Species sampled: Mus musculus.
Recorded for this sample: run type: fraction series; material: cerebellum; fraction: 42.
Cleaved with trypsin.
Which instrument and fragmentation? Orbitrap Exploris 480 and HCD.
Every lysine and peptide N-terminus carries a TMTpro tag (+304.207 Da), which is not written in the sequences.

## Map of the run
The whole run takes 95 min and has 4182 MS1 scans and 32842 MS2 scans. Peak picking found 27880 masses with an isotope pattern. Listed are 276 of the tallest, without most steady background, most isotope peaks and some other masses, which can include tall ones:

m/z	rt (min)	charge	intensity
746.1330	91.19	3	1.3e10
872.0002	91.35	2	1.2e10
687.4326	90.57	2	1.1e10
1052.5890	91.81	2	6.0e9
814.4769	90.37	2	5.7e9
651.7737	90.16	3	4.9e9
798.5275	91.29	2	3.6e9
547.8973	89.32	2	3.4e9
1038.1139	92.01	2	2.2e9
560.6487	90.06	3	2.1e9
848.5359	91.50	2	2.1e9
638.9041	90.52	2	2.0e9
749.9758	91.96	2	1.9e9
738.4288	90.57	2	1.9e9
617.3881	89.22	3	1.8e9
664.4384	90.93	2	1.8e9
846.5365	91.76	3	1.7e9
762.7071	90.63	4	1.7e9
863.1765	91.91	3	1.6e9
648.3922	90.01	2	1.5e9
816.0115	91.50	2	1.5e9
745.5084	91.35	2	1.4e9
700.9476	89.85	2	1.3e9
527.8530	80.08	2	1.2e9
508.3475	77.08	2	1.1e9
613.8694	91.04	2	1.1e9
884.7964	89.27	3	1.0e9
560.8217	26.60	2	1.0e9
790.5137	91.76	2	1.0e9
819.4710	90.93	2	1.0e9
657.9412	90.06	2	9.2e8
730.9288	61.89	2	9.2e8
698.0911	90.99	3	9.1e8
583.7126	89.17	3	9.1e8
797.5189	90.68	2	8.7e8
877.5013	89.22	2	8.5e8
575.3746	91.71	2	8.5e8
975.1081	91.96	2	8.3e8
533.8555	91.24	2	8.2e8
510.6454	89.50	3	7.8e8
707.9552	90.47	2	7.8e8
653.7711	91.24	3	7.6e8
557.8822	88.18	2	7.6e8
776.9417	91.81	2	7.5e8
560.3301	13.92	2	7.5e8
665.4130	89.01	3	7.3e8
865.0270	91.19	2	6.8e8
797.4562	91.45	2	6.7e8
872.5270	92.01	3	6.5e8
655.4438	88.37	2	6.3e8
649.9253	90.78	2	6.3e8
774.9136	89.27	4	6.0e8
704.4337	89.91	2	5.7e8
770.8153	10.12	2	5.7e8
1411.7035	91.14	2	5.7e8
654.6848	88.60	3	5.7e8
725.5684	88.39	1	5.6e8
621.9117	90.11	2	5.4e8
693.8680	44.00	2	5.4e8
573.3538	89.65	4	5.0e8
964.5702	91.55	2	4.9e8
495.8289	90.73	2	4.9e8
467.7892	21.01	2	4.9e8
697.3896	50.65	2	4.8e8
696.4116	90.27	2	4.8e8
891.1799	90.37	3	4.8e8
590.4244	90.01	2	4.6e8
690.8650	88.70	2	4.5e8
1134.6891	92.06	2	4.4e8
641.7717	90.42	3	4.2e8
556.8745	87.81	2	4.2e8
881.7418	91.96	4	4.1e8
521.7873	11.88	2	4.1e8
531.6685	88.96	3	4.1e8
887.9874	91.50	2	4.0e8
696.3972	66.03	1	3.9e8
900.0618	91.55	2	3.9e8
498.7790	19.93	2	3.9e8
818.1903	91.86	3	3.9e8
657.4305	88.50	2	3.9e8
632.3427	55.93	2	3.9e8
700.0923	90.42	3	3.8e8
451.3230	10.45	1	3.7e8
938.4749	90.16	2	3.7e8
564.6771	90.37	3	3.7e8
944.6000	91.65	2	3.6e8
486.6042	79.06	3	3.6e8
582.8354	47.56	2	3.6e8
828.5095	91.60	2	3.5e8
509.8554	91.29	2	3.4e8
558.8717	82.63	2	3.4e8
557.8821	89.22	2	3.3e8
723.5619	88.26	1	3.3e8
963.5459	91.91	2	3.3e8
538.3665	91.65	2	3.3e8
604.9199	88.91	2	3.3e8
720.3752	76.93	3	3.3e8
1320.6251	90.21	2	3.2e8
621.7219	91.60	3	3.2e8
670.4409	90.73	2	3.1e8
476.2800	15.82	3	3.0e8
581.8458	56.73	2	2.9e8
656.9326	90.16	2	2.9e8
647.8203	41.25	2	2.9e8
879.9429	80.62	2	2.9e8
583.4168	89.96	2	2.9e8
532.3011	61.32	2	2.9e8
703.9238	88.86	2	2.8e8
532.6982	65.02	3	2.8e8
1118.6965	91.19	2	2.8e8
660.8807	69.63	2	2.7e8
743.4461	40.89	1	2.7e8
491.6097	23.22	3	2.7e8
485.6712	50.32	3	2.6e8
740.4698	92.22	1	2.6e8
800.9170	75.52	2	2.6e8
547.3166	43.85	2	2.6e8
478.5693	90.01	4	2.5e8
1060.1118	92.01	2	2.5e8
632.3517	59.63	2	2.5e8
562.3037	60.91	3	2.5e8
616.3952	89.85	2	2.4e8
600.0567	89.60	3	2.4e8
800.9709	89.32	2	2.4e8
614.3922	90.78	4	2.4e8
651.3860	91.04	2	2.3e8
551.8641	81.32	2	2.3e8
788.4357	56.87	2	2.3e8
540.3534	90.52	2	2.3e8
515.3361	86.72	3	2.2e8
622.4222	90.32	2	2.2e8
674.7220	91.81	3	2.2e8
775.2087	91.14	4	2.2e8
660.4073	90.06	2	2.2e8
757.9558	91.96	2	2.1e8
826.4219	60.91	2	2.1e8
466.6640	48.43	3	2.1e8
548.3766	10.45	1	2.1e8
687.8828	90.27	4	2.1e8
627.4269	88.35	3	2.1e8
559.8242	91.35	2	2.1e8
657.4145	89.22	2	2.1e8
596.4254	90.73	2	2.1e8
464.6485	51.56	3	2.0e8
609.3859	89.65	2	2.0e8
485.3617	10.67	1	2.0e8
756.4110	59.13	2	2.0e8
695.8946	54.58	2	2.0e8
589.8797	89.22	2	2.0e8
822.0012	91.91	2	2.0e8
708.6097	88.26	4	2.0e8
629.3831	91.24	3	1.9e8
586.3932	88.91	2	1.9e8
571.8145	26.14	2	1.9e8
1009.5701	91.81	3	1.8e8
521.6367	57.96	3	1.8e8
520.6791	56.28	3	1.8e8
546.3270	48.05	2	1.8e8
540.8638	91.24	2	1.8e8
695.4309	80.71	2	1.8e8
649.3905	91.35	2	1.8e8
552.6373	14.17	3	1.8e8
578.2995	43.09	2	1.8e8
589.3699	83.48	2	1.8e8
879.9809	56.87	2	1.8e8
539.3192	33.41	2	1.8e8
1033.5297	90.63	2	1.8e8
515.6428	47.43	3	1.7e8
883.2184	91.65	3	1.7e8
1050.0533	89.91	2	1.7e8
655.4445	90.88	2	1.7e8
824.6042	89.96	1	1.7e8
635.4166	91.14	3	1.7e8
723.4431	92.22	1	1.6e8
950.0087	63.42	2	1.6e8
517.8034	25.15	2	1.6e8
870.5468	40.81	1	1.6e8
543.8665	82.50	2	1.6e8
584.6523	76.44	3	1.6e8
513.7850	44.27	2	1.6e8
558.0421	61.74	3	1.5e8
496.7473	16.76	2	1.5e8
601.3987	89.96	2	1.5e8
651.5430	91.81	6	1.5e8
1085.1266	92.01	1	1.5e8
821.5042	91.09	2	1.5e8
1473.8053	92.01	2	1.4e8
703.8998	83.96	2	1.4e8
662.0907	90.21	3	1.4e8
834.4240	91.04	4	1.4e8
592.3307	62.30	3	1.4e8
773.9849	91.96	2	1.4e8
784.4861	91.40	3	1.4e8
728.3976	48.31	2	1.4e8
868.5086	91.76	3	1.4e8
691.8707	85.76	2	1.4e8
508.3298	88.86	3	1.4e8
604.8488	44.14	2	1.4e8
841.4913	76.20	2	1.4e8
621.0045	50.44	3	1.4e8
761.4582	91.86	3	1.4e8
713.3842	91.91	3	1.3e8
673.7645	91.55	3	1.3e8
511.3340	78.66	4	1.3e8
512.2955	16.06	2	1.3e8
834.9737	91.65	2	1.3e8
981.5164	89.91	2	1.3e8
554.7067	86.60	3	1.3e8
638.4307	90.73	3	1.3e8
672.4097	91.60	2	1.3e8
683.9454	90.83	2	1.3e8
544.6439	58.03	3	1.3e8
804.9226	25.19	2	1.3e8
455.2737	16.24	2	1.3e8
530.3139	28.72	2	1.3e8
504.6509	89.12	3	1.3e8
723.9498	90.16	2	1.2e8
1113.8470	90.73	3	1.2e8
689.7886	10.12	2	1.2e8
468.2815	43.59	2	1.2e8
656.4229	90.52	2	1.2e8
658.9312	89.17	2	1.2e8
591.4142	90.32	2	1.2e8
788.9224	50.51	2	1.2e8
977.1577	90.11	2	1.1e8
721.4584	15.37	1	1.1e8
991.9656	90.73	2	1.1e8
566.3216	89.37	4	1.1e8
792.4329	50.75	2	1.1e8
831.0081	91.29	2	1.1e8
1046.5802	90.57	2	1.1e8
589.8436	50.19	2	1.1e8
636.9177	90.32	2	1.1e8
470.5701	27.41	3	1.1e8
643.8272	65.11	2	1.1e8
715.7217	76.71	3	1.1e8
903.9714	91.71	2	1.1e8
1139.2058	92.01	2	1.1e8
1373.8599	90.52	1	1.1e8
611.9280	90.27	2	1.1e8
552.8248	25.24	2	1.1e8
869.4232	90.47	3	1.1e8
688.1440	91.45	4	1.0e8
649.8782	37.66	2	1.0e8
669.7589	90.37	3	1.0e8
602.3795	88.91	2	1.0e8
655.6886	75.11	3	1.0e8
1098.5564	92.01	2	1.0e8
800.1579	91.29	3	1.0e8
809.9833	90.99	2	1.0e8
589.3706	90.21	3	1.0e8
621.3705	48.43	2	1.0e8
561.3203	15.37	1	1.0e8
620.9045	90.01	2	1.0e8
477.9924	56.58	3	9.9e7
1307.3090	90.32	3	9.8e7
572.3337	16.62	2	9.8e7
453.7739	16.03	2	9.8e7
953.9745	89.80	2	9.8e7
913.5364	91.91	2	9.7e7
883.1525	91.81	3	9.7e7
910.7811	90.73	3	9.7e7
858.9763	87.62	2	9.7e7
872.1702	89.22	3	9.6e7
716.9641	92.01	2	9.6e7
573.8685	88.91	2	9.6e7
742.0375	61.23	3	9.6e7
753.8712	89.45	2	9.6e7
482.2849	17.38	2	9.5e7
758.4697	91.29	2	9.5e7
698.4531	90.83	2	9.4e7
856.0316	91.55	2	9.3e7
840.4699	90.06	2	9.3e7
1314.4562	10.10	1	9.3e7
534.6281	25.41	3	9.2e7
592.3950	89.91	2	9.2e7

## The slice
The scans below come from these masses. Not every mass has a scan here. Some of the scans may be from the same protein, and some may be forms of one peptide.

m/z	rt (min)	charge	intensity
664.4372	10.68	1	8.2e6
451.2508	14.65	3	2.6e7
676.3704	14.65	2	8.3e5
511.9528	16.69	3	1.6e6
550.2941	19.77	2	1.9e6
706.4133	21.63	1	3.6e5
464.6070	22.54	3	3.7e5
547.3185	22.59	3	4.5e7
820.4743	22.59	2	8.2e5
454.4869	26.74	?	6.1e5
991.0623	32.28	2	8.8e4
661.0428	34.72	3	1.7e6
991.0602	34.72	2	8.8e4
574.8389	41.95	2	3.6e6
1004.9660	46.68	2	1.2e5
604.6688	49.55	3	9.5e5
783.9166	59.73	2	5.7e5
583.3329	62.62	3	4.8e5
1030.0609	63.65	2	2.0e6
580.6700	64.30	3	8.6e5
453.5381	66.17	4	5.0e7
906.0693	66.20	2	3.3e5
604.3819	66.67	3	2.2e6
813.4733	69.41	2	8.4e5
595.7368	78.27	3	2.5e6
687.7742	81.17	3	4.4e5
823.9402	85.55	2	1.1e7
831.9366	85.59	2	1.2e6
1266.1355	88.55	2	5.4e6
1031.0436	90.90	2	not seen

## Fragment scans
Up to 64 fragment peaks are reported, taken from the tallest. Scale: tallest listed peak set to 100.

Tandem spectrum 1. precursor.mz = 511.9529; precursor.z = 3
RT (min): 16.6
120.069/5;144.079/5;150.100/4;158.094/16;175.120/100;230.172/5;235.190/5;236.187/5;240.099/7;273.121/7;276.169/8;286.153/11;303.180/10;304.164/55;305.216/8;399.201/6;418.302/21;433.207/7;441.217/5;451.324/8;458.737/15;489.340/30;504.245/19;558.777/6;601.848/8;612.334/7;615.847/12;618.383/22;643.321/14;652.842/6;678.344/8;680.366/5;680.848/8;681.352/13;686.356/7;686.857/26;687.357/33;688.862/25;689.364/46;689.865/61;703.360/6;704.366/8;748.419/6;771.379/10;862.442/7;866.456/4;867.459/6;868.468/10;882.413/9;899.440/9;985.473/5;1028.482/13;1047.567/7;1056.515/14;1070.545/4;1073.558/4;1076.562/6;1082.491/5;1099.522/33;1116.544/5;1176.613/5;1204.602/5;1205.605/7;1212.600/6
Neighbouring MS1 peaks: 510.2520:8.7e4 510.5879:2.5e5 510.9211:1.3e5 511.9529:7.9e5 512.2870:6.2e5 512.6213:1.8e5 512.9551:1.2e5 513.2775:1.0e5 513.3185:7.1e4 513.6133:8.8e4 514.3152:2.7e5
Top candidate: LAEQQRAEER
Probability correct: 99%
Not ruled out: none close
Annotation:
- 175.12: y1
- 304.16: y2
- 1099.52: y9-NH3
- 489.34: b2
- 618.38: b3
- 418.30: b1
- 504.25: y4
- 158.09: y1-NH3
- 458.74: y7^2
- 643.32: y5-NH3
- 1028.48: y8-NH3
- 615.85: b8^2
- 286.15: y2-H2O
- 771.38: y6-NH3
- 899.44: y7-NH3
- 305.22: cleaved tag
- 433.21: y3
- 558.78: y9^2
- 680.37: b9^2
- 1116.54: y9

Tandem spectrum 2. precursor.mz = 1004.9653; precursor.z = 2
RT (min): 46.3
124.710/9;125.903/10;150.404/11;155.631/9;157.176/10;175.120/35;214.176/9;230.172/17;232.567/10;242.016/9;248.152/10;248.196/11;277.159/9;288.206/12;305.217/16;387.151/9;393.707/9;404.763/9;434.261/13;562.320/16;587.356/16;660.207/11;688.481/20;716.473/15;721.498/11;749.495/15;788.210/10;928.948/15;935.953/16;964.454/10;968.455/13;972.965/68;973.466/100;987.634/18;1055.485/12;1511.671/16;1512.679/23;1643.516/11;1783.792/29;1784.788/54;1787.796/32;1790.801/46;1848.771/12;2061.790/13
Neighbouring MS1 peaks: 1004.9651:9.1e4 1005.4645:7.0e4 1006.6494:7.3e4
Top candidate: EQM[+15.9949]MNSSMSSGSGSLR
Probability correct: 45%
Not ruled out: EQMM[+15.9949]NSSMSSGSGSLR - 45%
Positional isomers that this scan does not fully resolve.
Annotation (best match):
- 973.47: precursor-CH4SO^2 M+1
- 972.97: precursor-CH4SO^2
- 175.12: y1
- 1512.68: y15-CH4SO M+1
- 305.22: cleaved tag
- 1511.67: y15-CH4SO
- 562.32: b2
- 434.26: b1
- 968.46: y10
- 1055.49: y11
- 288.21: y2

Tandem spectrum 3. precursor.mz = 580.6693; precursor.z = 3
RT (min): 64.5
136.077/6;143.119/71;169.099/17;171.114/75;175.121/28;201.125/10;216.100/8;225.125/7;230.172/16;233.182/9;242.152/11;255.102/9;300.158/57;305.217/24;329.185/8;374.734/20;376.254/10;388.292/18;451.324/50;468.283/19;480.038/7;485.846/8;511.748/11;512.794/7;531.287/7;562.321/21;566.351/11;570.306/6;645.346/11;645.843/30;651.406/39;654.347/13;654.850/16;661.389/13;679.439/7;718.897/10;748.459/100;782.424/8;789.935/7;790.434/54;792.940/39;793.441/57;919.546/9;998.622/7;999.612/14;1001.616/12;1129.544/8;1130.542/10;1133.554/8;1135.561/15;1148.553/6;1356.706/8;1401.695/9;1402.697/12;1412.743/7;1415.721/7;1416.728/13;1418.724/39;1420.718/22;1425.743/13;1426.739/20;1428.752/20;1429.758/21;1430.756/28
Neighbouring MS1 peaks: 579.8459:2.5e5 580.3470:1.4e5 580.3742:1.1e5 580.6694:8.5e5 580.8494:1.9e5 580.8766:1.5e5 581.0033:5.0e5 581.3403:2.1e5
Top candidate: AGEVERDLDK
Probability correct: 99%
Not ruled out: none close
Annotation:
- 790.43: b5
- 451.32: y1
- 645.84: y8-NH3^2
- 305.22: cleaved tag
- 562.32: b3
- 661.39: b4
- 566.35: y2
- 645.35: b9^2
- 376.25: b1
- 679.44: y3
- 531.29: b7^2

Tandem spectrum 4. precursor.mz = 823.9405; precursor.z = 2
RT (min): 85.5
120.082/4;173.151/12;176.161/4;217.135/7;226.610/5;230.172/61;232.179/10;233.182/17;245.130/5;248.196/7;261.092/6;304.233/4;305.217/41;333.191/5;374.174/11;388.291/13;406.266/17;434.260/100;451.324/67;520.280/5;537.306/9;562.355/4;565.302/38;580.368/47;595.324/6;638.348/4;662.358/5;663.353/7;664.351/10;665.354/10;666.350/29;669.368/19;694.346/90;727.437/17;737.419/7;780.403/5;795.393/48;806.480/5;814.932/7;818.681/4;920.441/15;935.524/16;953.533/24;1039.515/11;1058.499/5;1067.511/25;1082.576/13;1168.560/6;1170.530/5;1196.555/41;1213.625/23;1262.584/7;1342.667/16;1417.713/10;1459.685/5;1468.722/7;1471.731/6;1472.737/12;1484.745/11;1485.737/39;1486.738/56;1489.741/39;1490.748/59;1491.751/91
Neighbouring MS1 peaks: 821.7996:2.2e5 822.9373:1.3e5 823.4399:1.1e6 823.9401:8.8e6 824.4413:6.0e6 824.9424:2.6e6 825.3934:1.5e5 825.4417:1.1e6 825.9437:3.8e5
Top candidate: EMEEPFEK
Probability correct: 99%
Not ruled out: none close
Annotation:
- 434.26: b1
- 694.35: b3
- 451.32: y1
- 580.37: y2
- 1196.56: b7
- 305.22: cleaved tag
- 565.30: b2
- 666.35: a3
- 1067.51: b6
- 953.53: y5
- 1213.63: y7
- 406.27: a1
- 727.44: y3
- 935.52: y5-H2O
- 920.44: b5
- 1082.58: y6
- 374.17: int. EPF
- 1039.52: a6
- 537.31: a2
- 814.93: precursor-H2O^2
- 217.14: int. PF-CO
- 1168.56: a7
- 261.09: int. ME
- 245.13: int. PF
- 806.48: y4-H2O
- 120.08: F immonium
- 562.36: y2-H2O

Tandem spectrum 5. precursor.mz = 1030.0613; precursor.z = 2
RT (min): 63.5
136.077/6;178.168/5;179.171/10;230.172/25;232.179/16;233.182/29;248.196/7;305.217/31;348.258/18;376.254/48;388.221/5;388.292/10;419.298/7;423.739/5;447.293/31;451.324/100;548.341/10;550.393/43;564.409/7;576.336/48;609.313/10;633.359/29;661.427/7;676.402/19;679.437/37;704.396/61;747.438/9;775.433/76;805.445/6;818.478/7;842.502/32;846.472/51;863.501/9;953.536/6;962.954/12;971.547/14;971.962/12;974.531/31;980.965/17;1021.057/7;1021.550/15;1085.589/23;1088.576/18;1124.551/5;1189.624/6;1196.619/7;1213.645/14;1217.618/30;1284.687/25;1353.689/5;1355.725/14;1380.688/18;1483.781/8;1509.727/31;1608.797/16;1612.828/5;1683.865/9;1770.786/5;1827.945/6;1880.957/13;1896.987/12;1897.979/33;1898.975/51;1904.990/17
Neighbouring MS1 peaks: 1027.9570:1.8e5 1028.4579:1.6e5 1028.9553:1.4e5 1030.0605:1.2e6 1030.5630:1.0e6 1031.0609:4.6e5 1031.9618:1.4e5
Top candidate: AAEGAAAQNEYEVK
Probability correct: 99%
Not ruled out: none close
Annotation:
- 451.32: y1
- 775.43: b6
- 704.40: b5
- 846.47: b7
- 576.34: b3
- 376.25: b1
- 550.39: y2
- 679.44: y3
- 842.50: y4
- 447.29: b2
- 974.53: b8
- 1509.73: b12
- 305.22: cleaved tag
- 1217.62: b10
- 633.36: b4
- 1284.69: y8
- 1085.59: y6
- 676.40: a5
- 1380.69: b11
- 1088.58: b9
- 348.26: a1
- 1608.80: b13
- 1021.55: precursor-NH3^2
- 971.55: y5
- 1355.73: y9
- 1213.65: y7
- 548.34: a3
- 1683.87: y13
- 747.44: a6
- 1483.78: y11
- 1196.62: y7-NH3
- 818.48: a7
- 661.43: y3-H2O
- 1021.06: precursor-H2O^2
- 419.30: a2
- 1189.62: a10
- 136.08: Y immonium
- 953.54: y5-H2O
- 1612.83: y12

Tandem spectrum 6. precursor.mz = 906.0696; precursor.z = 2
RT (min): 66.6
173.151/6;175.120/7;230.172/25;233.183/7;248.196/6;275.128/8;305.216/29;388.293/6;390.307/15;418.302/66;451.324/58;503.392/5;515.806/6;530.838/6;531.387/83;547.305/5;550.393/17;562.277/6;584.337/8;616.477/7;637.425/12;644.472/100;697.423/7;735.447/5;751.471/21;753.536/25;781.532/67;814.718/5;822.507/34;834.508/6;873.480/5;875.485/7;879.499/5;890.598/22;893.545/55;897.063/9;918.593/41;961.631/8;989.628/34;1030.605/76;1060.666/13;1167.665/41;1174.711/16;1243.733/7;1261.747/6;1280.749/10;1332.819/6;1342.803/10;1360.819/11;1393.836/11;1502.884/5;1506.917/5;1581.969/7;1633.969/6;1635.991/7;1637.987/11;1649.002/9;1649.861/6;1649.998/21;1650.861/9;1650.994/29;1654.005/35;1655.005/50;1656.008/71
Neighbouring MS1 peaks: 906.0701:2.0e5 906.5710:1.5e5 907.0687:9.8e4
Top candidate: ILLHHAANSVK
Probability correct: 99%
Not ruled out: none close
Annotation:
- 644.47: b3
- 531.39: b2
- 1030.61: y7
- 781.53: b4
- 418.30: b1
- 451.32: y1
- 893.55: y6
- 1167.67: y8
- 918.59: b5
- 822.51: y5
- 989.63: b6
- 305.22: cleaved tag
- 753.54: a4
- 890.60: a5
- 751.47: y4
- 550.39: y2
- 1174.71: b8
- 390.31: a1
- 1060.67: b7
- 637.43: y3
- 1360.82: b10
- 1393.84: y10
- 1280.75: y9
- 1342.80: b10-H2O
- 897.06: precursor-H2O^2
- 961.63: a6
- 275.13: int. HH
- 584.34: y8^2
- 697.42: y10^2
- 616.48: a3
- 1243.73: b9-H2O
- 1261.75: b9
- 1332.82: a10
- 530.84: b7^2
- 515.81: y7^2
- 503.39: a2

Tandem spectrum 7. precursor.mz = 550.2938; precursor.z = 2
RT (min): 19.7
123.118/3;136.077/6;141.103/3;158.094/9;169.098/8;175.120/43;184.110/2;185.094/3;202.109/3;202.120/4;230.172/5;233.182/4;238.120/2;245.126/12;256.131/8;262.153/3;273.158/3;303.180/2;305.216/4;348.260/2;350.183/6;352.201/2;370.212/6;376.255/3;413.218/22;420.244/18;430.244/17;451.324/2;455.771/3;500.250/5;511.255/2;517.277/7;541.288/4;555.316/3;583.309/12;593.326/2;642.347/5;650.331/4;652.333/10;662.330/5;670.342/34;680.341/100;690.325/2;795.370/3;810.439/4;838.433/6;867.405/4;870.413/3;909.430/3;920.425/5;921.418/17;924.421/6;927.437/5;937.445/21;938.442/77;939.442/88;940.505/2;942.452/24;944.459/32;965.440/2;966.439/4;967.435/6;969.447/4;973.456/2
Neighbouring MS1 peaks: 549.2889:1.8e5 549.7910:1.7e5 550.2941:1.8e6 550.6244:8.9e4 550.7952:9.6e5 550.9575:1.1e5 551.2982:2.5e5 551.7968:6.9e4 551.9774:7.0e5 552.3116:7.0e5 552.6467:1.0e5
Top candidate: DYSPASR
Probability correct: 99%
Not ruled out: none close
Annotation:
- 680.34: y6
- 175.12: y1
- 670.34: b3
- 413.22: y4-NH3
- 420.24: b1
- 430.24: y4
- 245.13: y2-NH3
- 583.31: b2
- 652.33: b3-H2O
- 158.09: y1-NH3
- 256.13: int. SPA
- 169.10: int. PA
- 517.28: y5
- 136.08: Y immonium
- 838.43: b5
- 662.33: y6-H2O
- 642.35: a3
- 500.25: y5-NH3
- 305.22: cleaved tag
- 810.44: a5
- 541.29: precursor-H2O^2
- 262.15: y2
- 141.10: int. PA-CO
- 185.09: int. SP
- 555.32: a2
- 238.12: int. SPA-H2O

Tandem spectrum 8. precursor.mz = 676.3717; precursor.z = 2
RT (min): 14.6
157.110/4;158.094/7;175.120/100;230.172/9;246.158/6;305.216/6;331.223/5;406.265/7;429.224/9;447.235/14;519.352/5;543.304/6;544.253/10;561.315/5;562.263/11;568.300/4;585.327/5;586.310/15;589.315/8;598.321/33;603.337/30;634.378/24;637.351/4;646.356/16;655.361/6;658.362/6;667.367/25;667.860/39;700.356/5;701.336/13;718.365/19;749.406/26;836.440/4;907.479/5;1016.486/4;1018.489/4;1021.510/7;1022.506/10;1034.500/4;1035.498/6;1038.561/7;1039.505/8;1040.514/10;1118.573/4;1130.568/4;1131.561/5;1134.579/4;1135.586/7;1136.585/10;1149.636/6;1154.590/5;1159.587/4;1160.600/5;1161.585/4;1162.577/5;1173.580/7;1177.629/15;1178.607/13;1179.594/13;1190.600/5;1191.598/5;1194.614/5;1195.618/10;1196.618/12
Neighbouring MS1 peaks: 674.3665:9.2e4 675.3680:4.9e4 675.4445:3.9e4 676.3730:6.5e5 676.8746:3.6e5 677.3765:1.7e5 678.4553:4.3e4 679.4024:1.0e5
Top candidate: TLDDSANRR
Probability correct: 99%
Not ruled out: none close
Annotation:
- 175.12: y1
- 667.86: precursor-NH3^2
- 603.34: y5
- 749.41: b4
- 667.37: precursor-H2O^2
- 634.38: b3
- 718.37: y6
- 586.31: y5-NH3
- 1177.63: b8
- 701.34: y6-NH3
- 429.22: int. SANR
- 589.32: b8^2
- 158.09: y1-NH3
- 406.27: b1
- 305.22: cleaved tag
- 1149.64: a8
- 907.48: b6
- 519.35: b2
- 585.33: y5-H2O
- 1160.60: b8-NH3
- 331.22: y2
- 700.36: y6-H2O
- 836.44: b5
- 157.11: y1-H2O

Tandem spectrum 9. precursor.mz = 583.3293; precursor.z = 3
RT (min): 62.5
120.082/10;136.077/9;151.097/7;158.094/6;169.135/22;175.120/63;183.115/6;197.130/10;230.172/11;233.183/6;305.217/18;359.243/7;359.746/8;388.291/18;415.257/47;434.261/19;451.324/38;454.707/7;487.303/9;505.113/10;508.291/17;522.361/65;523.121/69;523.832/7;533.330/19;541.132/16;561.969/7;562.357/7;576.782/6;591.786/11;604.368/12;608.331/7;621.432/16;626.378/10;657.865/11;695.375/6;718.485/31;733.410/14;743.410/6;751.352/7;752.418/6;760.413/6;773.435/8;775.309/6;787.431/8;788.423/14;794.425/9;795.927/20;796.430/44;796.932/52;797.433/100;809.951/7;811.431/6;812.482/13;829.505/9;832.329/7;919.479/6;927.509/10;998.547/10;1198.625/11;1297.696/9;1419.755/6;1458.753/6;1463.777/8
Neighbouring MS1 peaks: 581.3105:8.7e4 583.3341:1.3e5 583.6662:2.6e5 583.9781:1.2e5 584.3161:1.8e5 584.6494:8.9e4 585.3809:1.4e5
Top candidate: EVAEADSVRQALR
Probability correct: 99%
Not ruled out: none close
Annotation:
- 175.12: y1
- 415.26: y7^2
- 434.26: b1
- 533.33: b2
- 305.22: cleaved tag
- 508.29: y9^2
- 733.41: b4
- 812.48: y7-NH3
- 604.37: b3
- 657.87: y12^2
- 1198.63: y11-NH3
- 626.38: y5-NH3
- 998.55: y9-NH3
- 927.51: y8-NH3
- 487.30: y4
- 829.51: y7
- 1297.70: y12-NH3
- 787.43: b12^2
- 608.33: y11^2
- 359.24: y3
- 695.38: b10^2
- 158.09: y1-NH3
- 919.48: b6

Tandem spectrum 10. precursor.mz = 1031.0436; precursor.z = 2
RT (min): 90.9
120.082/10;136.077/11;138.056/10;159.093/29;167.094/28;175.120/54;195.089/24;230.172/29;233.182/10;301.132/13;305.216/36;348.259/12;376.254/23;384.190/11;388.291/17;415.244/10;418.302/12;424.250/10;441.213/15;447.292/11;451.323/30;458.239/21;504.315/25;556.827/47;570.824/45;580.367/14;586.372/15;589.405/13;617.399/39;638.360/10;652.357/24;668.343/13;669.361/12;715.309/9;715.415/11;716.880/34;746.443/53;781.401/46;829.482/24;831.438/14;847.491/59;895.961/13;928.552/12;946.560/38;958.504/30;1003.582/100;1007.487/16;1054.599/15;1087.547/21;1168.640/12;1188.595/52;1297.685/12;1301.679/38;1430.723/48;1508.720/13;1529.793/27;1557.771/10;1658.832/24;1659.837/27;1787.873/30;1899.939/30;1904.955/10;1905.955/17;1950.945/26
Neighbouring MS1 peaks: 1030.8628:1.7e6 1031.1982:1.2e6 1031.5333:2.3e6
Top candidate: AQMEENPLEENILAR
Probability correct: 90%
Not ruled out: none close
Annotation:
- 175.12: y1
- 305.22: cleaved tag
- 504.32: b2
- 376.25: b1
- 1007.49: b6
- 1054.60: y9
- 586.37: y5
- 1297.69: y11
- 348.26: a1
- 1168.64: y10
- 715.42: y6
- 1557.77: y13

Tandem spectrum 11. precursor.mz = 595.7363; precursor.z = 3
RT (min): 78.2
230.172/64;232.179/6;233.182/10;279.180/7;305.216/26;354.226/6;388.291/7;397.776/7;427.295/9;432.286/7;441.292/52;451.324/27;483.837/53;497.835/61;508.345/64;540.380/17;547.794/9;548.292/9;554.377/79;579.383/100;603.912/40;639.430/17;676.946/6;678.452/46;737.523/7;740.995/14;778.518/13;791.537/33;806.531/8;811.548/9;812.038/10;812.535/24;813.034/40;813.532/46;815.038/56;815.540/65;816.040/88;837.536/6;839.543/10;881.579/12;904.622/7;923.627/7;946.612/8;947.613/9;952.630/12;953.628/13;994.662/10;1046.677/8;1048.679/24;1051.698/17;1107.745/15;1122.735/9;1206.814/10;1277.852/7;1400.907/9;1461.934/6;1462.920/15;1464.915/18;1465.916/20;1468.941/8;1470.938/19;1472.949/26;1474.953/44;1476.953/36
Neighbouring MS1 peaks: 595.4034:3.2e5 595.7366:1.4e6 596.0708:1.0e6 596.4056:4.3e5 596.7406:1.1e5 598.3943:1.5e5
Top candidate: KGSILVAGK
Probability correct: 99%
Not ruled out: none close
Annotation:
- 579.38: y3
- 554.38: b5^2
- 508.35: y2
- 497.84: b4^2
- 441.29: b3^2
- 678.45: y4
- 603.91: b6^2
- 791.54: y5
- 451.32: y1
- 305.22: cleaved tag
- 1048.68: y8
- 639.43: b7^2
- 1107.75: b5
- 881.58: b3
- 1206.81: b6
- 994.66: b4
- 737.52: b1
- 904.62: y6
- 397.78: b2^2
- 432.29: b3-H2O^2
- 1277.85: b7

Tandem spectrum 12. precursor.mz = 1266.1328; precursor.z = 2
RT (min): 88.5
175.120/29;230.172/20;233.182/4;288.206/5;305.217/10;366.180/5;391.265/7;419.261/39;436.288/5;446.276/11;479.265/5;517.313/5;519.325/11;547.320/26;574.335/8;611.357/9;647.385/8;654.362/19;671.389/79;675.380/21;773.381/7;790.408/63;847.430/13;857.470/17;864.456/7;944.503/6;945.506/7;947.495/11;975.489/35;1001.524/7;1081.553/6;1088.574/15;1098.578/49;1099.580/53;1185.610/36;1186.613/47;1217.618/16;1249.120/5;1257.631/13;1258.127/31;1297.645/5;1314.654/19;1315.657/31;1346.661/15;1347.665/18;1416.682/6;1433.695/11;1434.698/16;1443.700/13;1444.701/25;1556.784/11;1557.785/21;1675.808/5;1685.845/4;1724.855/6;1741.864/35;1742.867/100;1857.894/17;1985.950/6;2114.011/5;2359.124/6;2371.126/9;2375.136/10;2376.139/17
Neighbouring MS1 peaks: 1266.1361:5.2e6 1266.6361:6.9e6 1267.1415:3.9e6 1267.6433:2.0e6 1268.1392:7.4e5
Top candidate: NQQDGQLEESPGSWPGAGTIR
Probability correct: 99%
Not ruled out: none close
Annotation:
- 671.39: y7
- 790.41: b4
- 1099.58: y11 M+1
- 1098.58: y11
- 1186.61: y12 M+1
- 419.26: b1
- 1185.61: y12
- 1741.86: y17
- 975.49: b6
- 1258.13: precursor-NH3^2 M+1
- 175.12: y1
- 547.32: b2
- 675.38: b3
- 654.36: y7-NH3
- 1314.65: y13
- 1347.67: b9 M+1
- 857.47: y8
- 1434.70: b10 M+1
- 1217.62: b8
- 1346.66: b9
- 1088.57: b7
- 1257.63: precursor-NH3^2
- 847.43: b5
- 1443.70: y14
- 1433.70: b10
- 446.28: y4
- 519.33: a2
- 947.50: a6
- 1556.78: y15
- 305.22: cleaved tag
- 574.34: y6
- 647.39: a3
- 773.38: b4-NH3
- 391.27: a1
- 945.51: y9 M+1
- 1001.52: y10
- 944.50: y9
- 1081.55: y11-NH3
- 517.31: y5
- 288.21: y2

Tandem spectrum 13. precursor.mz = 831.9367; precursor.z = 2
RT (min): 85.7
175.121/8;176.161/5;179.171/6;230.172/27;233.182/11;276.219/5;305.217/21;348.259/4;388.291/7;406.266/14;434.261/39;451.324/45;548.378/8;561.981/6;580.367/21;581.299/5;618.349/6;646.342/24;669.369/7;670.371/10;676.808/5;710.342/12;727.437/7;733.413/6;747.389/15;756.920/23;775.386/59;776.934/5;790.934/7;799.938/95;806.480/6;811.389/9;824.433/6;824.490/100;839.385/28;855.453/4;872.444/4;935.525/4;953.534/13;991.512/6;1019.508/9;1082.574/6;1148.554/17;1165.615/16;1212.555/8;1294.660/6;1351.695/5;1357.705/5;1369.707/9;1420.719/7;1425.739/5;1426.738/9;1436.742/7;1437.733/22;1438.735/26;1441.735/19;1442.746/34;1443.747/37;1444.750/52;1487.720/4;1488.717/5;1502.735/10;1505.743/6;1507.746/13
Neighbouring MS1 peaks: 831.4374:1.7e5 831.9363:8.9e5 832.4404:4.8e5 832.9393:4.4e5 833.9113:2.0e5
Compared with scan 4, this peptide measures about 15.99 Da heavier. Recurring here: scan 4's b1, y1, y2, y3, y5 and y6. Shifted by that mass: that scan's b2 to 581.30, b3 to 710.34, b7 to 1212.56.
Top candidate: EM[+15.9949]EEPFEK
Probability correct: 99%
Not ruled out: none close
Annotation:
- 824.49: y4
- 799.94: precursor-CH4SO^2
- 775.39: b4-CH4SO
- 451.32: y1
- 434.26: b1
- 839.39: b4
- 646.34: b3-CH4SO
- 305.22: cleaved tag
- 580.37: y2
- 1148.55: b7-CH4SO
- 1165.62: y7-CH4SO
- 406.27: a1
- 953.53: y5
- 710.34: b3
- 1019.51: b6-CH4SO
- 811.39: a4
- 1212.56: b7
- 727.44: y3
- 1082.57: y6
- 806.48: y4-H2O
- 581.30: b2
- 872.44: b5-CH4SO
- 935.53: y5-H2O

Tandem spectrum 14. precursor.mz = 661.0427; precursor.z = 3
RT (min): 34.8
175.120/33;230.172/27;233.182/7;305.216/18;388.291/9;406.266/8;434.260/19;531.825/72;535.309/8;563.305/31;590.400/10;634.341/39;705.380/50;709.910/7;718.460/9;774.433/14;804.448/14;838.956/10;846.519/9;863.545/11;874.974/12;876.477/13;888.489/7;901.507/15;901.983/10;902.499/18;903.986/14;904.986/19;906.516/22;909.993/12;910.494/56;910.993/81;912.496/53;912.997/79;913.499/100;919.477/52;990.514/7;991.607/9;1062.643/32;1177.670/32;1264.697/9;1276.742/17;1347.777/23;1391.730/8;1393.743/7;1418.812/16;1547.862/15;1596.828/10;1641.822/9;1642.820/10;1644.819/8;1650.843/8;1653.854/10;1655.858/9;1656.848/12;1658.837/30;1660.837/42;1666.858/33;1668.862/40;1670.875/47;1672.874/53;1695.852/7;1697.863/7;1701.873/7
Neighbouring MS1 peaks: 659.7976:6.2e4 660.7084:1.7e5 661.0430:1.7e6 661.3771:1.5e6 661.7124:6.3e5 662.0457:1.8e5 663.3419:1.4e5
Top candidate: EEAAVDAQQQKR
Probability correct: 99%
Not ruled out: none close
Annotation:
- 531.83: y6^2
- 919.48: b6
- 705.38: b4
- 634.34: b3
- 175.12: y1
- 1177.67: y7
- 1062.64: y6
- 563.31: b2
- 1347.78: y9
- 434.26: b1
- 305.22: cleaved tag
- 1276.74: y8
- 1418.81: y10
- 1547.86: y11
- 774.43: y11^2
- 804.45: b5
- 863.55: y4
- 590.40: y2-NH3
- 718.46: y3-NH3
- 991.61: y5
- 846.52: y4-NH3
- 535.31: a2
- 406.27: a1
- 709.91: y10^2
- 990.51: b7

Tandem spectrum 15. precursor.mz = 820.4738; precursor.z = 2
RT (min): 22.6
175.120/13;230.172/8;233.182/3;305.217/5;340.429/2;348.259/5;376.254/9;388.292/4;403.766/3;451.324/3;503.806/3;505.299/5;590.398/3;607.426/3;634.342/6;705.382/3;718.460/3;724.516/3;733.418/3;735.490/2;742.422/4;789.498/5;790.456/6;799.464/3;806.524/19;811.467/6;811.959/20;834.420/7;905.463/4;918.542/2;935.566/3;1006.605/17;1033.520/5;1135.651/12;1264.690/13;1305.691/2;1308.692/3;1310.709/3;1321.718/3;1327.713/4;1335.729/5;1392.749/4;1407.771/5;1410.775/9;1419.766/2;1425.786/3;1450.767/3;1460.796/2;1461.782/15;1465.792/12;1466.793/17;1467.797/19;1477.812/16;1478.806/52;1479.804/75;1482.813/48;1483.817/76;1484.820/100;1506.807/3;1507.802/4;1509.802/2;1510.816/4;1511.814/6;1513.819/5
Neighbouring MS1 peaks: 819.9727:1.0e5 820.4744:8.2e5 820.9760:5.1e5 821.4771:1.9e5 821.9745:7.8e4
Top candidate: AEEAEAQKR
Probability correct: 99%
Not ruled out: none close
Annotation:
- 811.96: precursor-NH3^2
- 806.52: y4
- 1006.61: y6
- 175.12: y1
- 1264.69: y8
- 1135.65: y7
- 376.25: b1
- 834.42: b5
- 634.34: b3
- 811.47: precursor-H2O^2
- 348.26: a1
- 505.30: b2
- 1033.52: b7
- 305.22: cleaved tag
- 789.50: y4-NH3
- 905.46: b6
- 590.40: y2-NH3
- 733.42: b8^2
- 607.43: y2
- 718.46: y3-NH3
- 705.38: b4
- 403.77: y4^2
- 935.57: y5
- 503.81: y6^2
- 918.54: y5-NH3
- 735.49: y3

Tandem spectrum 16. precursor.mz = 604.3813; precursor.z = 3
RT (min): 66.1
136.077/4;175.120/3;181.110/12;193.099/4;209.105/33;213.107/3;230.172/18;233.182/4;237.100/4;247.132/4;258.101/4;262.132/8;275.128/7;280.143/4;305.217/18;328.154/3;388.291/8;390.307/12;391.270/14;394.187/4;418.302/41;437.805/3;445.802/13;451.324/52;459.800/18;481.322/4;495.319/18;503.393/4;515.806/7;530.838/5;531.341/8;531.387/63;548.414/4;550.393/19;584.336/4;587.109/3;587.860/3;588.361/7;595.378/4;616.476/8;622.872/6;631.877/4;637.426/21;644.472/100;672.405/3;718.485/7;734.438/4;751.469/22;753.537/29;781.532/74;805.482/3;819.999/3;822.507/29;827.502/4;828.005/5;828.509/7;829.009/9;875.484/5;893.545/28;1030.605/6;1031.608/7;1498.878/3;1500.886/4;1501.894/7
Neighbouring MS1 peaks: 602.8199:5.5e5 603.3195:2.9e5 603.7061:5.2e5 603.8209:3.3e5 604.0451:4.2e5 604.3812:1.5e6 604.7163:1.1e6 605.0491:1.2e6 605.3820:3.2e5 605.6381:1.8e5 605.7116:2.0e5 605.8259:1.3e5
Same neutral mass as scan 6, at another charge. Shared peaks include scan 6's y2, y3, y4, y5, y6, y7, y7^2 and y8^2.
Top candidate: ILLHHAANSVK
Probability correct: 99%
Not ruled out: none close
Annotation:
- 644.47: b3
- 781.53: b4
- 531.39: b2
- 451.32: y1
- 418.30: b1
- 209.11: int. HA
- 753.54: a4
- 822.51: y5
- 893.55: y6
- 751.47: y4
- 637.43: y3
- 550.39: y2
- 459.80: b5^2
- 305.22: cleaved tag
- 495.32: b6^2
- 391.27: b4^2
- 181.11: int. HA-CO
- 390.31: a1
- 616.48: a3
- 515.81: y7^2
- 275.13: int. HH
- 1031.61: y7 M+1
- 1030.61: y7
- 530.84: b7^2
- 734.44: y4-NH3
- 584.34: y8^2
- 280.14: int. HAA
- 247.13: int. HH-CO
- 631.88: y9-H2O^2
- 394.19: int. HAAN
- 503.39: a2
- 587.86: b8^2
- 805.48: y5-NH3

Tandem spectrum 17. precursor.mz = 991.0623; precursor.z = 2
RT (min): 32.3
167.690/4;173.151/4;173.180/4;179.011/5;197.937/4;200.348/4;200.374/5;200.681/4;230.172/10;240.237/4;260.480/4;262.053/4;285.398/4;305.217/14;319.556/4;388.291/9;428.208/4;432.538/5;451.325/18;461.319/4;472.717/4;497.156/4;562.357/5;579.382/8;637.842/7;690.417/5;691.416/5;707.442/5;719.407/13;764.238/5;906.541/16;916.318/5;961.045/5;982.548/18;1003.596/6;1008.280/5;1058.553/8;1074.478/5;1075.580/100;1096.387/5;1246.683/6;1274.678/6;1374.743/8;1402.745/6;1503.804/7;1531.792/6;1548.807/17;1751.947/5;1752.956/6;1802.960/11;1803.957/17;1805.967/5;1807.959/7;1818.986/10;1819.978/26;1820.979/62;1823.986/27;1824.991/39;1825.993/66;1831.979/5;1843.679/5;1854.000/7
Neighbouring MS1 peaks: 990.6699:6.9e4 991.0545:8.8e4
Top candidate: REEAAVDAQQQK
Probability correct: 99%
Not ruled out: none close
Annotation:
- 1075.58: b7
- 982.55: precursor-NH3^2
- 451.33: y1
- 906.54: y5
- 305.22: cleaved tag
- 719.41: b3
- 579.38: y2
- 1374.74: y10-NH3
- 1058.55: b7-NH3
- 637.84: b9^2
- 1246.68: a9
- 1402.75: b10
- 1274.68: b9
- 691.42: a3
- 707.44: y3
- 690.42: y3-NH3
- 461.32: b1

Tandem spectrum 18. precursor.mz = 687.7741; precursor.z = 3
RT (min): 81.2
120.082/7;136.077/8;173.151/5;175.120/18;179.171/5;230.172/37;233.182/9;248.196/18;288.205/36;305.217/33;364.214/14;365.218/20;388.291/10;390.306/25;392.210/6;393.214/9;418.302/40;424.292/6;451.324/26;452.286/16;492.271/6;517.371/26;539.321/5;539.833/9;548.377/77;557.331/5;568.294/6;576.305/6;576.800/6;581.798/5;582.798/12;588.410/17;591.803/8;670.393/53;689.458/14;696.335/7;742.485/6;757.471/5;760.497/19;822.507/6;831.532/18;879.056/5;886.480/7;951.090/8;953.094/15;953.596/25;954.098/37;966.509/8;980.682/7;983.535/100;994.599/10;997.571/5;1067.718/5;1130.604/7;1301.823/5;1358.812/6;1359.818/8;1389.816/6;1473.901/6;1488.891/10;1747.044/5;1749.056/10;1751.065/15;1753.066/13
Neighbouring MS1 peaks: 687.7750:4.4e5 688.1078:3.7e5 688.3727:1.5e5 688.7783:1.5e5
Top candidate: IVATAAYSKPK
Probability correct: 99%
Not ruled out: none close
Annotation:
- 548.38: y2
- 418.30: b1
- 305.22: cleaved tag
- 517.37: b2
- 451.32: y1
- 390.31: a1
- 760.50: b5
- 831.53: b6
- 588.41: b3
- 689.46: b4
- 994.60: b7
- 136.08: Y immonium
- 980.68: y3
- 822.51: y10^2
- 742.49: b5-H2O
- 1473.90: y8
- 1301.82: y6
- 757.47: b9^2
- 1067.72: y4

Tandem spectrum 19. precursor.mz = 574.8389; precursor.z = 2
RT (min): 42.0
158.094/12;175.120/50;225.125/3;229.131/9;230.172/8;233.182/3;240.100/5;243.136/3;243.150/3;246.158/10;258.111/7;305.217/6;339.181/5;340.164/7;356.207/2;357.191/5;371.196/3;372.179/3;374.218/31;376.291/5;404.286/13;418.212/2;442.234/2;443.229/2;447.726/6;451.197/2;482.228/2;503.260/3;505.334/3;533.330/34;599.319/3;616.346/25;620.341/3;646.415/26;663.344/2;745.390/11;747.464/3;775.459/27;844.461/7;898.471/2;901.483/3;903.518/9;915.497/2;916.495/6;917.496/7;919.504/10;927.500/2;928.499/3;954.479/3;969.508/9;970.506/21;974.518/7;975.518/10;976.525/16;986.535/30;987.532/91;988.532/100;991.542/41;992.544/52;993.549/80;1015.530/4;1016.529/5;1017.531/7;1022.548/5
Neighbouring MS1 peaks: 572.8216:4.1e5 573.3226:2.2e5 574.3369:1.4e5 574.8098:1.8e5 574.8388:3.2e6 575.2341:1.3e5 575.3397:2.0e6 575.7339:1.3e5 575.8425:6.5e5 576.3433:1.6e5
Top candidate: VEIEQAR
Probability correct: 99%
Not ruled out: none close
Annotation:
- 175.12: y1
- 533.33: b2
- 374.22: y3
- 775.46: b4
- 646.42: b3
- 616.35: y5
- 404.29: b1
- 158.09: y1-NH3
- 745.39: y6
- 246.16: y2
- 229.13: y2-NH3
- 903.52: b5
- 305.22: cleaved tag
- 357.19: y3-NH3
- 376.29: a1
- 503.26: y4
- 372.18: int. EIE
- 371.20: int. IEQ
- 747.46: a4
- 599.32: y5-NH3
- 505.33: a2
- 356.21: y3-H2O
- 442.23: int. IEQA

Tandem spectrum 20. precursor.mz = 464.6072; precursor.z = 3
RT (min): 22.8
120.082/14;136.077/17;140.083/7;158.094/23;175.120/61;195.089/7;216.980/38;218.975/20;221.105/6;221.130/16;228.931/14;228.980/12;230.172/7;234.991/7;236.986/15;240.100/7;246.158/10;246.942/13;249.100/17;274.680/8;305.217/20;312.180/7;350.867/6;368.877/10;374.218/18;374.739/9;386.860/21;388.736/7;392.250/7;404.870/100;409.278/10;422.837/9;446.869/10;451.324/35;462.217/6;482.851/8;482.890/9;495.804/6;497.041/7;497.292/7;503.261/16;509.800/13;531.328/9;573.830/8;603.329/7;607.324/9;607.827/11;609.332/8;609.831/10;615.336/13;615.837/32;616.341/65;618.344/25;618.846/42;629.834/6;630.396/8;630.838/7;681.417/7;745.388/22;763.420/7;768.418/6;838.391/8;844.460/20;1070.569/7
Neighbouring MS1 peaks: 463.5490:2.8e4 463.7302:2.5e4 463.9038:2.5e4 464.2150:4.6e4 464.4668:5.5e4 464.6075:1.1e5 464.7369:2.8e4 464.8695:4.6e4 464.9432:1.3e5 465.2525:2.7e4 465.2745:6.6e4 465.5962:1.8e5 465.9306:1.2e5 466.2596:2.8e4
Compared with scan 19, the neutral mass is about 243.14 Da heavier. Recurring here: scan 19's y1, y2, y3, y4, y5 and y6.
Top candidate: SRVEIEQAR
Probability correct: 99%
Not ruled out: none close
Annotation:
- 616.34: y5
- 175.12: y1
- 158.09: y1-NH3
- 745.39: y6
- 844.46: y7
- 305.22: cleaved tag
- 374.22: y3
- 503.26: y4
- 509.80: b6^2
- 246.16: y2
- 531.33: b2-NH3
- 274.68: b2^2
- 573.83: b7^2
- 630.40: b3-NH3
- 392.25: b1
- 388.74: b4^2

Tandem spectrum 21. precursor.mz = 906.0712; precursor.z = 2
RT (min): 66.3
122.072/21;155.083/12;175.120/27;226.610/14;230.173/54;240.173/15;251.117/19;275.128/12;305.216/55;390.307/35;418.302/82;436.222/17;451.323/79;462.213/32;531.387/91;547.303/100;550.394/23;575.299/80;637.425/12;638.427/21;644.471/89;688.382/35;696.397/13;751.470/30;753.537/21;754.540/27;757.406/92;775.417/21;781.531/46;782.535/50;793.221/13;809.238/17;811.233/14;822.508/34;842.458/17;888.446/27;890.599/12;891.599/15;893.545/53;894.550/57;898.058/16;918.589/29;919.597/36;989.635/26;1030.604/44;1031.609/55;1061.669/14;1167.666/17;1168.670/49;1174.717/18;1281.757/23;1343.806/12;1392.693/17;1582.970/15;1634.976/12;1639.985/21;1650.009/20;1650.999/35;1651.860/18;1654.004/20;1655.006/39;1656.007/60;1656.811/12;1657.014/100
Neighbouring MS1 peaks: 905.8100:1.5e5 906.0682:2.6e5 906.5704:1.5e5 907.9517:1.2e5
Same precursor as scan 6 and at about the same time. Recurring here: that scan's y1, y2, y3, y4, y5, y6, y7 and y8.
Top candidate: ILLHHAANSVK
Probability correct: 99%
Not ruled out: none close
Annotation:
- 531.39: b2
- 644.47: b3
- 418.30: b1
- 451.32: y1
- 894.55: y6 M+1
- 305.22: cleaved tag
- 1031.61: y7 M+1
- 893.55: y6
- 781.53: b4
- 1030.60: y7
- 390.31: a1
- 822.51: y5
- 751.47: y4
- 918.59: b5
- 989.64: b6
- 550.39: y2
- 753.54: a4
- 1174.72: b8
- 1167.67: y8
- 637.43: y3
- 890.60: a5

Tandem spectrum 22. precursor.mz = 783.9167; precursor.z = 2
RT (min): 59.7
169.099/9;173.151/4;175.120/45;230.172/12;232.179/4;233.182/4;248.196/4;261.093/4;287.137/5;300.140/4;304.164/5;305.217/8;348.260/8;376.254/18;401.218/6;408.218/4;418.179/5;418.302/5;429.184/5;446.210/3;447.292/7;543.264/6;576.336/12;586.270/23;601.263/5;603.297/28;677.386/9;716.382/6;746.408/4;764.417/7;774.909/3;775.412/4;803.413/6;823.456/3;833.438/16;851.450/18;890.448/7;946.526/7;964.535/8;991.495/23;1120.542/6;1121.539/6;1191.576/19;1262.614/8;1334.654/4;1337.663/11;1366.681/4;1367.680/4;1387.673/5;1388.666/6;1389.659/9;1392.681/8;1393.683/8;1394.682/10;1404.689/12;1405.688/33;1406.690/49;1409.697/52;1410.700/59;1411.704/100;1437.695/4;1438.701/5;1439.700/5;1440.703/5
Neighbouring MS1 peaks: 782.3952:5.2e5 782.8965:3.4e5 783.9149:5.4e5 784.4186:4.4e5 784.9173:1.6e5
Top candidate: AAETSSIPAMER
Probability correct: 99%
Not ruled out: none close
Annotation:
- 175.12: y1
- 603.30: y5
- 586.27: y5-NH3
- 991.50: y9
- 1191.58: y11
- 851.45: b6
- 376.25: b1
- 833.44: b6-H2O
- 576.34: b3
- 677.39: b4
- 348.26: a1
- 964.54: b7
- 305.22: cleaved tag
- 890.45: y8
- 447.29: b2
- 764.42: b5
- 946.53: b7-H2O
- 803.41: y7
- 716.38: y6
- 1121.54: y10 M+1
- 1120.54: y10
- 429.18: int. PAME
- 287.14: y2-NH3
- 304.16: y2
- 418.18: y3-NH3
- 775.41: precursor-H2O^2 M+1
- 746.41: b5-H2O
- 300.14: int. PAM
- 823.46: a6
- 774.91: precursor-H2O^2

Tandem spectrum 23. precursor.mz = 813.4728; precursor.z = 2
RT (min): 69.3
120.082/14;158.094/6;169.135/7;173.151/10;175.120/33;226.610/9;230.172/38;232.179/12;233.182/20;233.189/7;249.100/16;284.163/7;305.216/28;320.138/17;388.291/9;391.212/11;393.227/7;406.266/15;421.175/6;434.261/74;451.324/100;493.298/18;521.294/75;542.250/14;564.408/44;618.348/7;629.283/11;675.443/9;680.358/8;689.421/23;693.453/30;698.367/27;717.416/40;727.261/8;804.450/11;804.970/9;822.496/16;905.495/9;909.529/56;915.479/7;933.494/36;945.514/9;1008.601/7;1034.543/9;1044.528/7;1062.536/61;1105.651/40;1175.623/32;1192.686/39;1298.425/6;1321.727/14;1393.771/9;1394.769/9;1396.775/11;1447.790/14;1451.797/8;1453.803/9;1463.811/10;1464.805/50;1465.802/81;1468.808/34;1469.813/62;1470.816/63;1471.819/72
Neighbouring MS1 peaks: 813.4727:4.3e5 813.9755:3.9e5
Top candidate: ESPVSEEIK
Probability correct: 99%
Not ruled out: none close
Annotation:
- 451.32: y1
- 521.29: b2
- 434.26: b1
- 1062.54: b7
- 909.53: y5
- 564.41: y2
- 717.42: b4
- 1105.65: y7
- 1192.69: y8
- 933.49: b6
- 1175.62: b8
- 693.45: y3
- 305.22: cleaved tag
- 689.42: a4
- 493.30: a2
- 822.50: y4
- 406.27: a1
- 542.25: int. PVSEE
- 804.45: b5
- 1034.54: a7
- 905.50: a6
- 675.44: y3-H2O
- 284.16: int. SPV
- 618.35: b3
- 1044.53: b7-H2O
- 915.48: b6-H2O
- 1008.60: y6

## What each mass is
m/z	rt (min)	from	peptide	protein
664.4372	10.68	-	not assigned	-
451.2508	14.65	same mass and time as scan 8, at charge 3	TLDDSANRR	Adsl
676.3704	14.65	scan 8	TLDDSANRR	Adsl
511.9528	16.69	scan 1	LAEQQRAEER	Plec
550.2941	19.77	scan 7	DYSPASR	Ankib1
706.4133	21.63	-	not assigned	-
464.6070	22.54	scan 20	SRVEIEQAR	Acad10
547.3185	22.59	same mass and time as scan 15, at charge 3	AEEAEAQKR	Plec
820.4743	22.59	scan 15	AEEAEAQKR	Plec
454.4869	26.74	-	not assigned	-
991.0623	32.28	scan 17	REEAAVDAQQQK	Plec
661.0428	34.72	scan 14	EEAAVDAQQQKR	Plec
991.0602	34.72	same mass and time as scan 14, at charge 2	EEAAVDAQQQKR	Plec
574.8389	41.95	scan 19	VEIEQAR	Acad10 (or a close relative)
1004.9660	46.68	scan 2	EQM[+15.9949]MNSSMSSGSGSLR (site uncertain)	Dlg3
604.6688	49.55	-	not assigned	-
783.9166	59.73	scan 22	AAETSSIPAMER	Acad10
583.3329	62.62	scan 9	EVAEADSVRQALR	Plec
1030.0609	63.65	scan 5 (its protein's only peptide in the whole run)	AAEGAAAQNEYEVK	Ddx24 (rests on one peptide)
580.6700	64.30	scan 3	AGEVERDLDK	Plec
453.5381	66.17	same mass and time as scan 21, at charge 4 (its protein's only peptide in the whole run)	ILLHHAANSVK	Aldh5a1 (rests on one peptide)
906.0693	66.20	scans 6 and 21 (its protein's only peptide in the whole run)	ILLHHAANSVK	Aldh5a1 (rests on one peptide)
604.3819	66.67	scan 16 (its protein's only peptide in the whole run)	ILLHHAANSVK	Aldh5a1 (rests on one peptide)
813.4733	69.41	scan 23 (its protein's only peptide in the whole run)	ESPVSEEIK	Gpr155 (rests on one peptide)
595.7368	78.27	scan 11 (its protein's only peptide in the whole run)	KGSILVAGK	Mtif2 (rests on one peptide)
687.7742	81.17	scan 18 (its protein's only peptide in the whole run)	IVATAAYSKPK	Map3k7 (rests on one peptide)
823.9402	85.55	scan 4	EMEEPFEK	Adsl
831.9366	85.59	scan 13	EM[+15.9949]EEPFEK	Adsl
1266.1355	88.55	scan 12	NQQDGQLEESPGSWPGAGTIR	Gmppa
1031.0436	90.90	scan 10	AQMEENPLEENILAR	Ankib1

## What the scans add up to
- Scans 1, 3, 9, 14, 15 and 17: 6 peptides of Plectin (Plec, Q9QXS1). These scans cover residues 583-592, 1495-1504, 1549-1561, 1627-1635 and 3153-3165 of its 4691 residues.
- Scans 4, 8 and 13: 2 peptides of Adenylosuccinate lyase (Adsl, P54822). These scans cover residues 277-284 and 330-338 of its 484 residues.
- Scans 7 and 10: 2 peptides of Ankyrin repeat and IBR domain-containing protein 1 (Ankib1, Q6ZPS6). These scans cover residues 825-831 and 1031-1045 of its 1085 residues.
- Scans 19, 20 and 22: 3 peptides of Acyl-CoA dehydrogenase family member 10 (Acad10, Q8K370). These scans cover residues 431-442 and 963-971 of its 1069 residues. 1 of the peptides could also come from a close relative.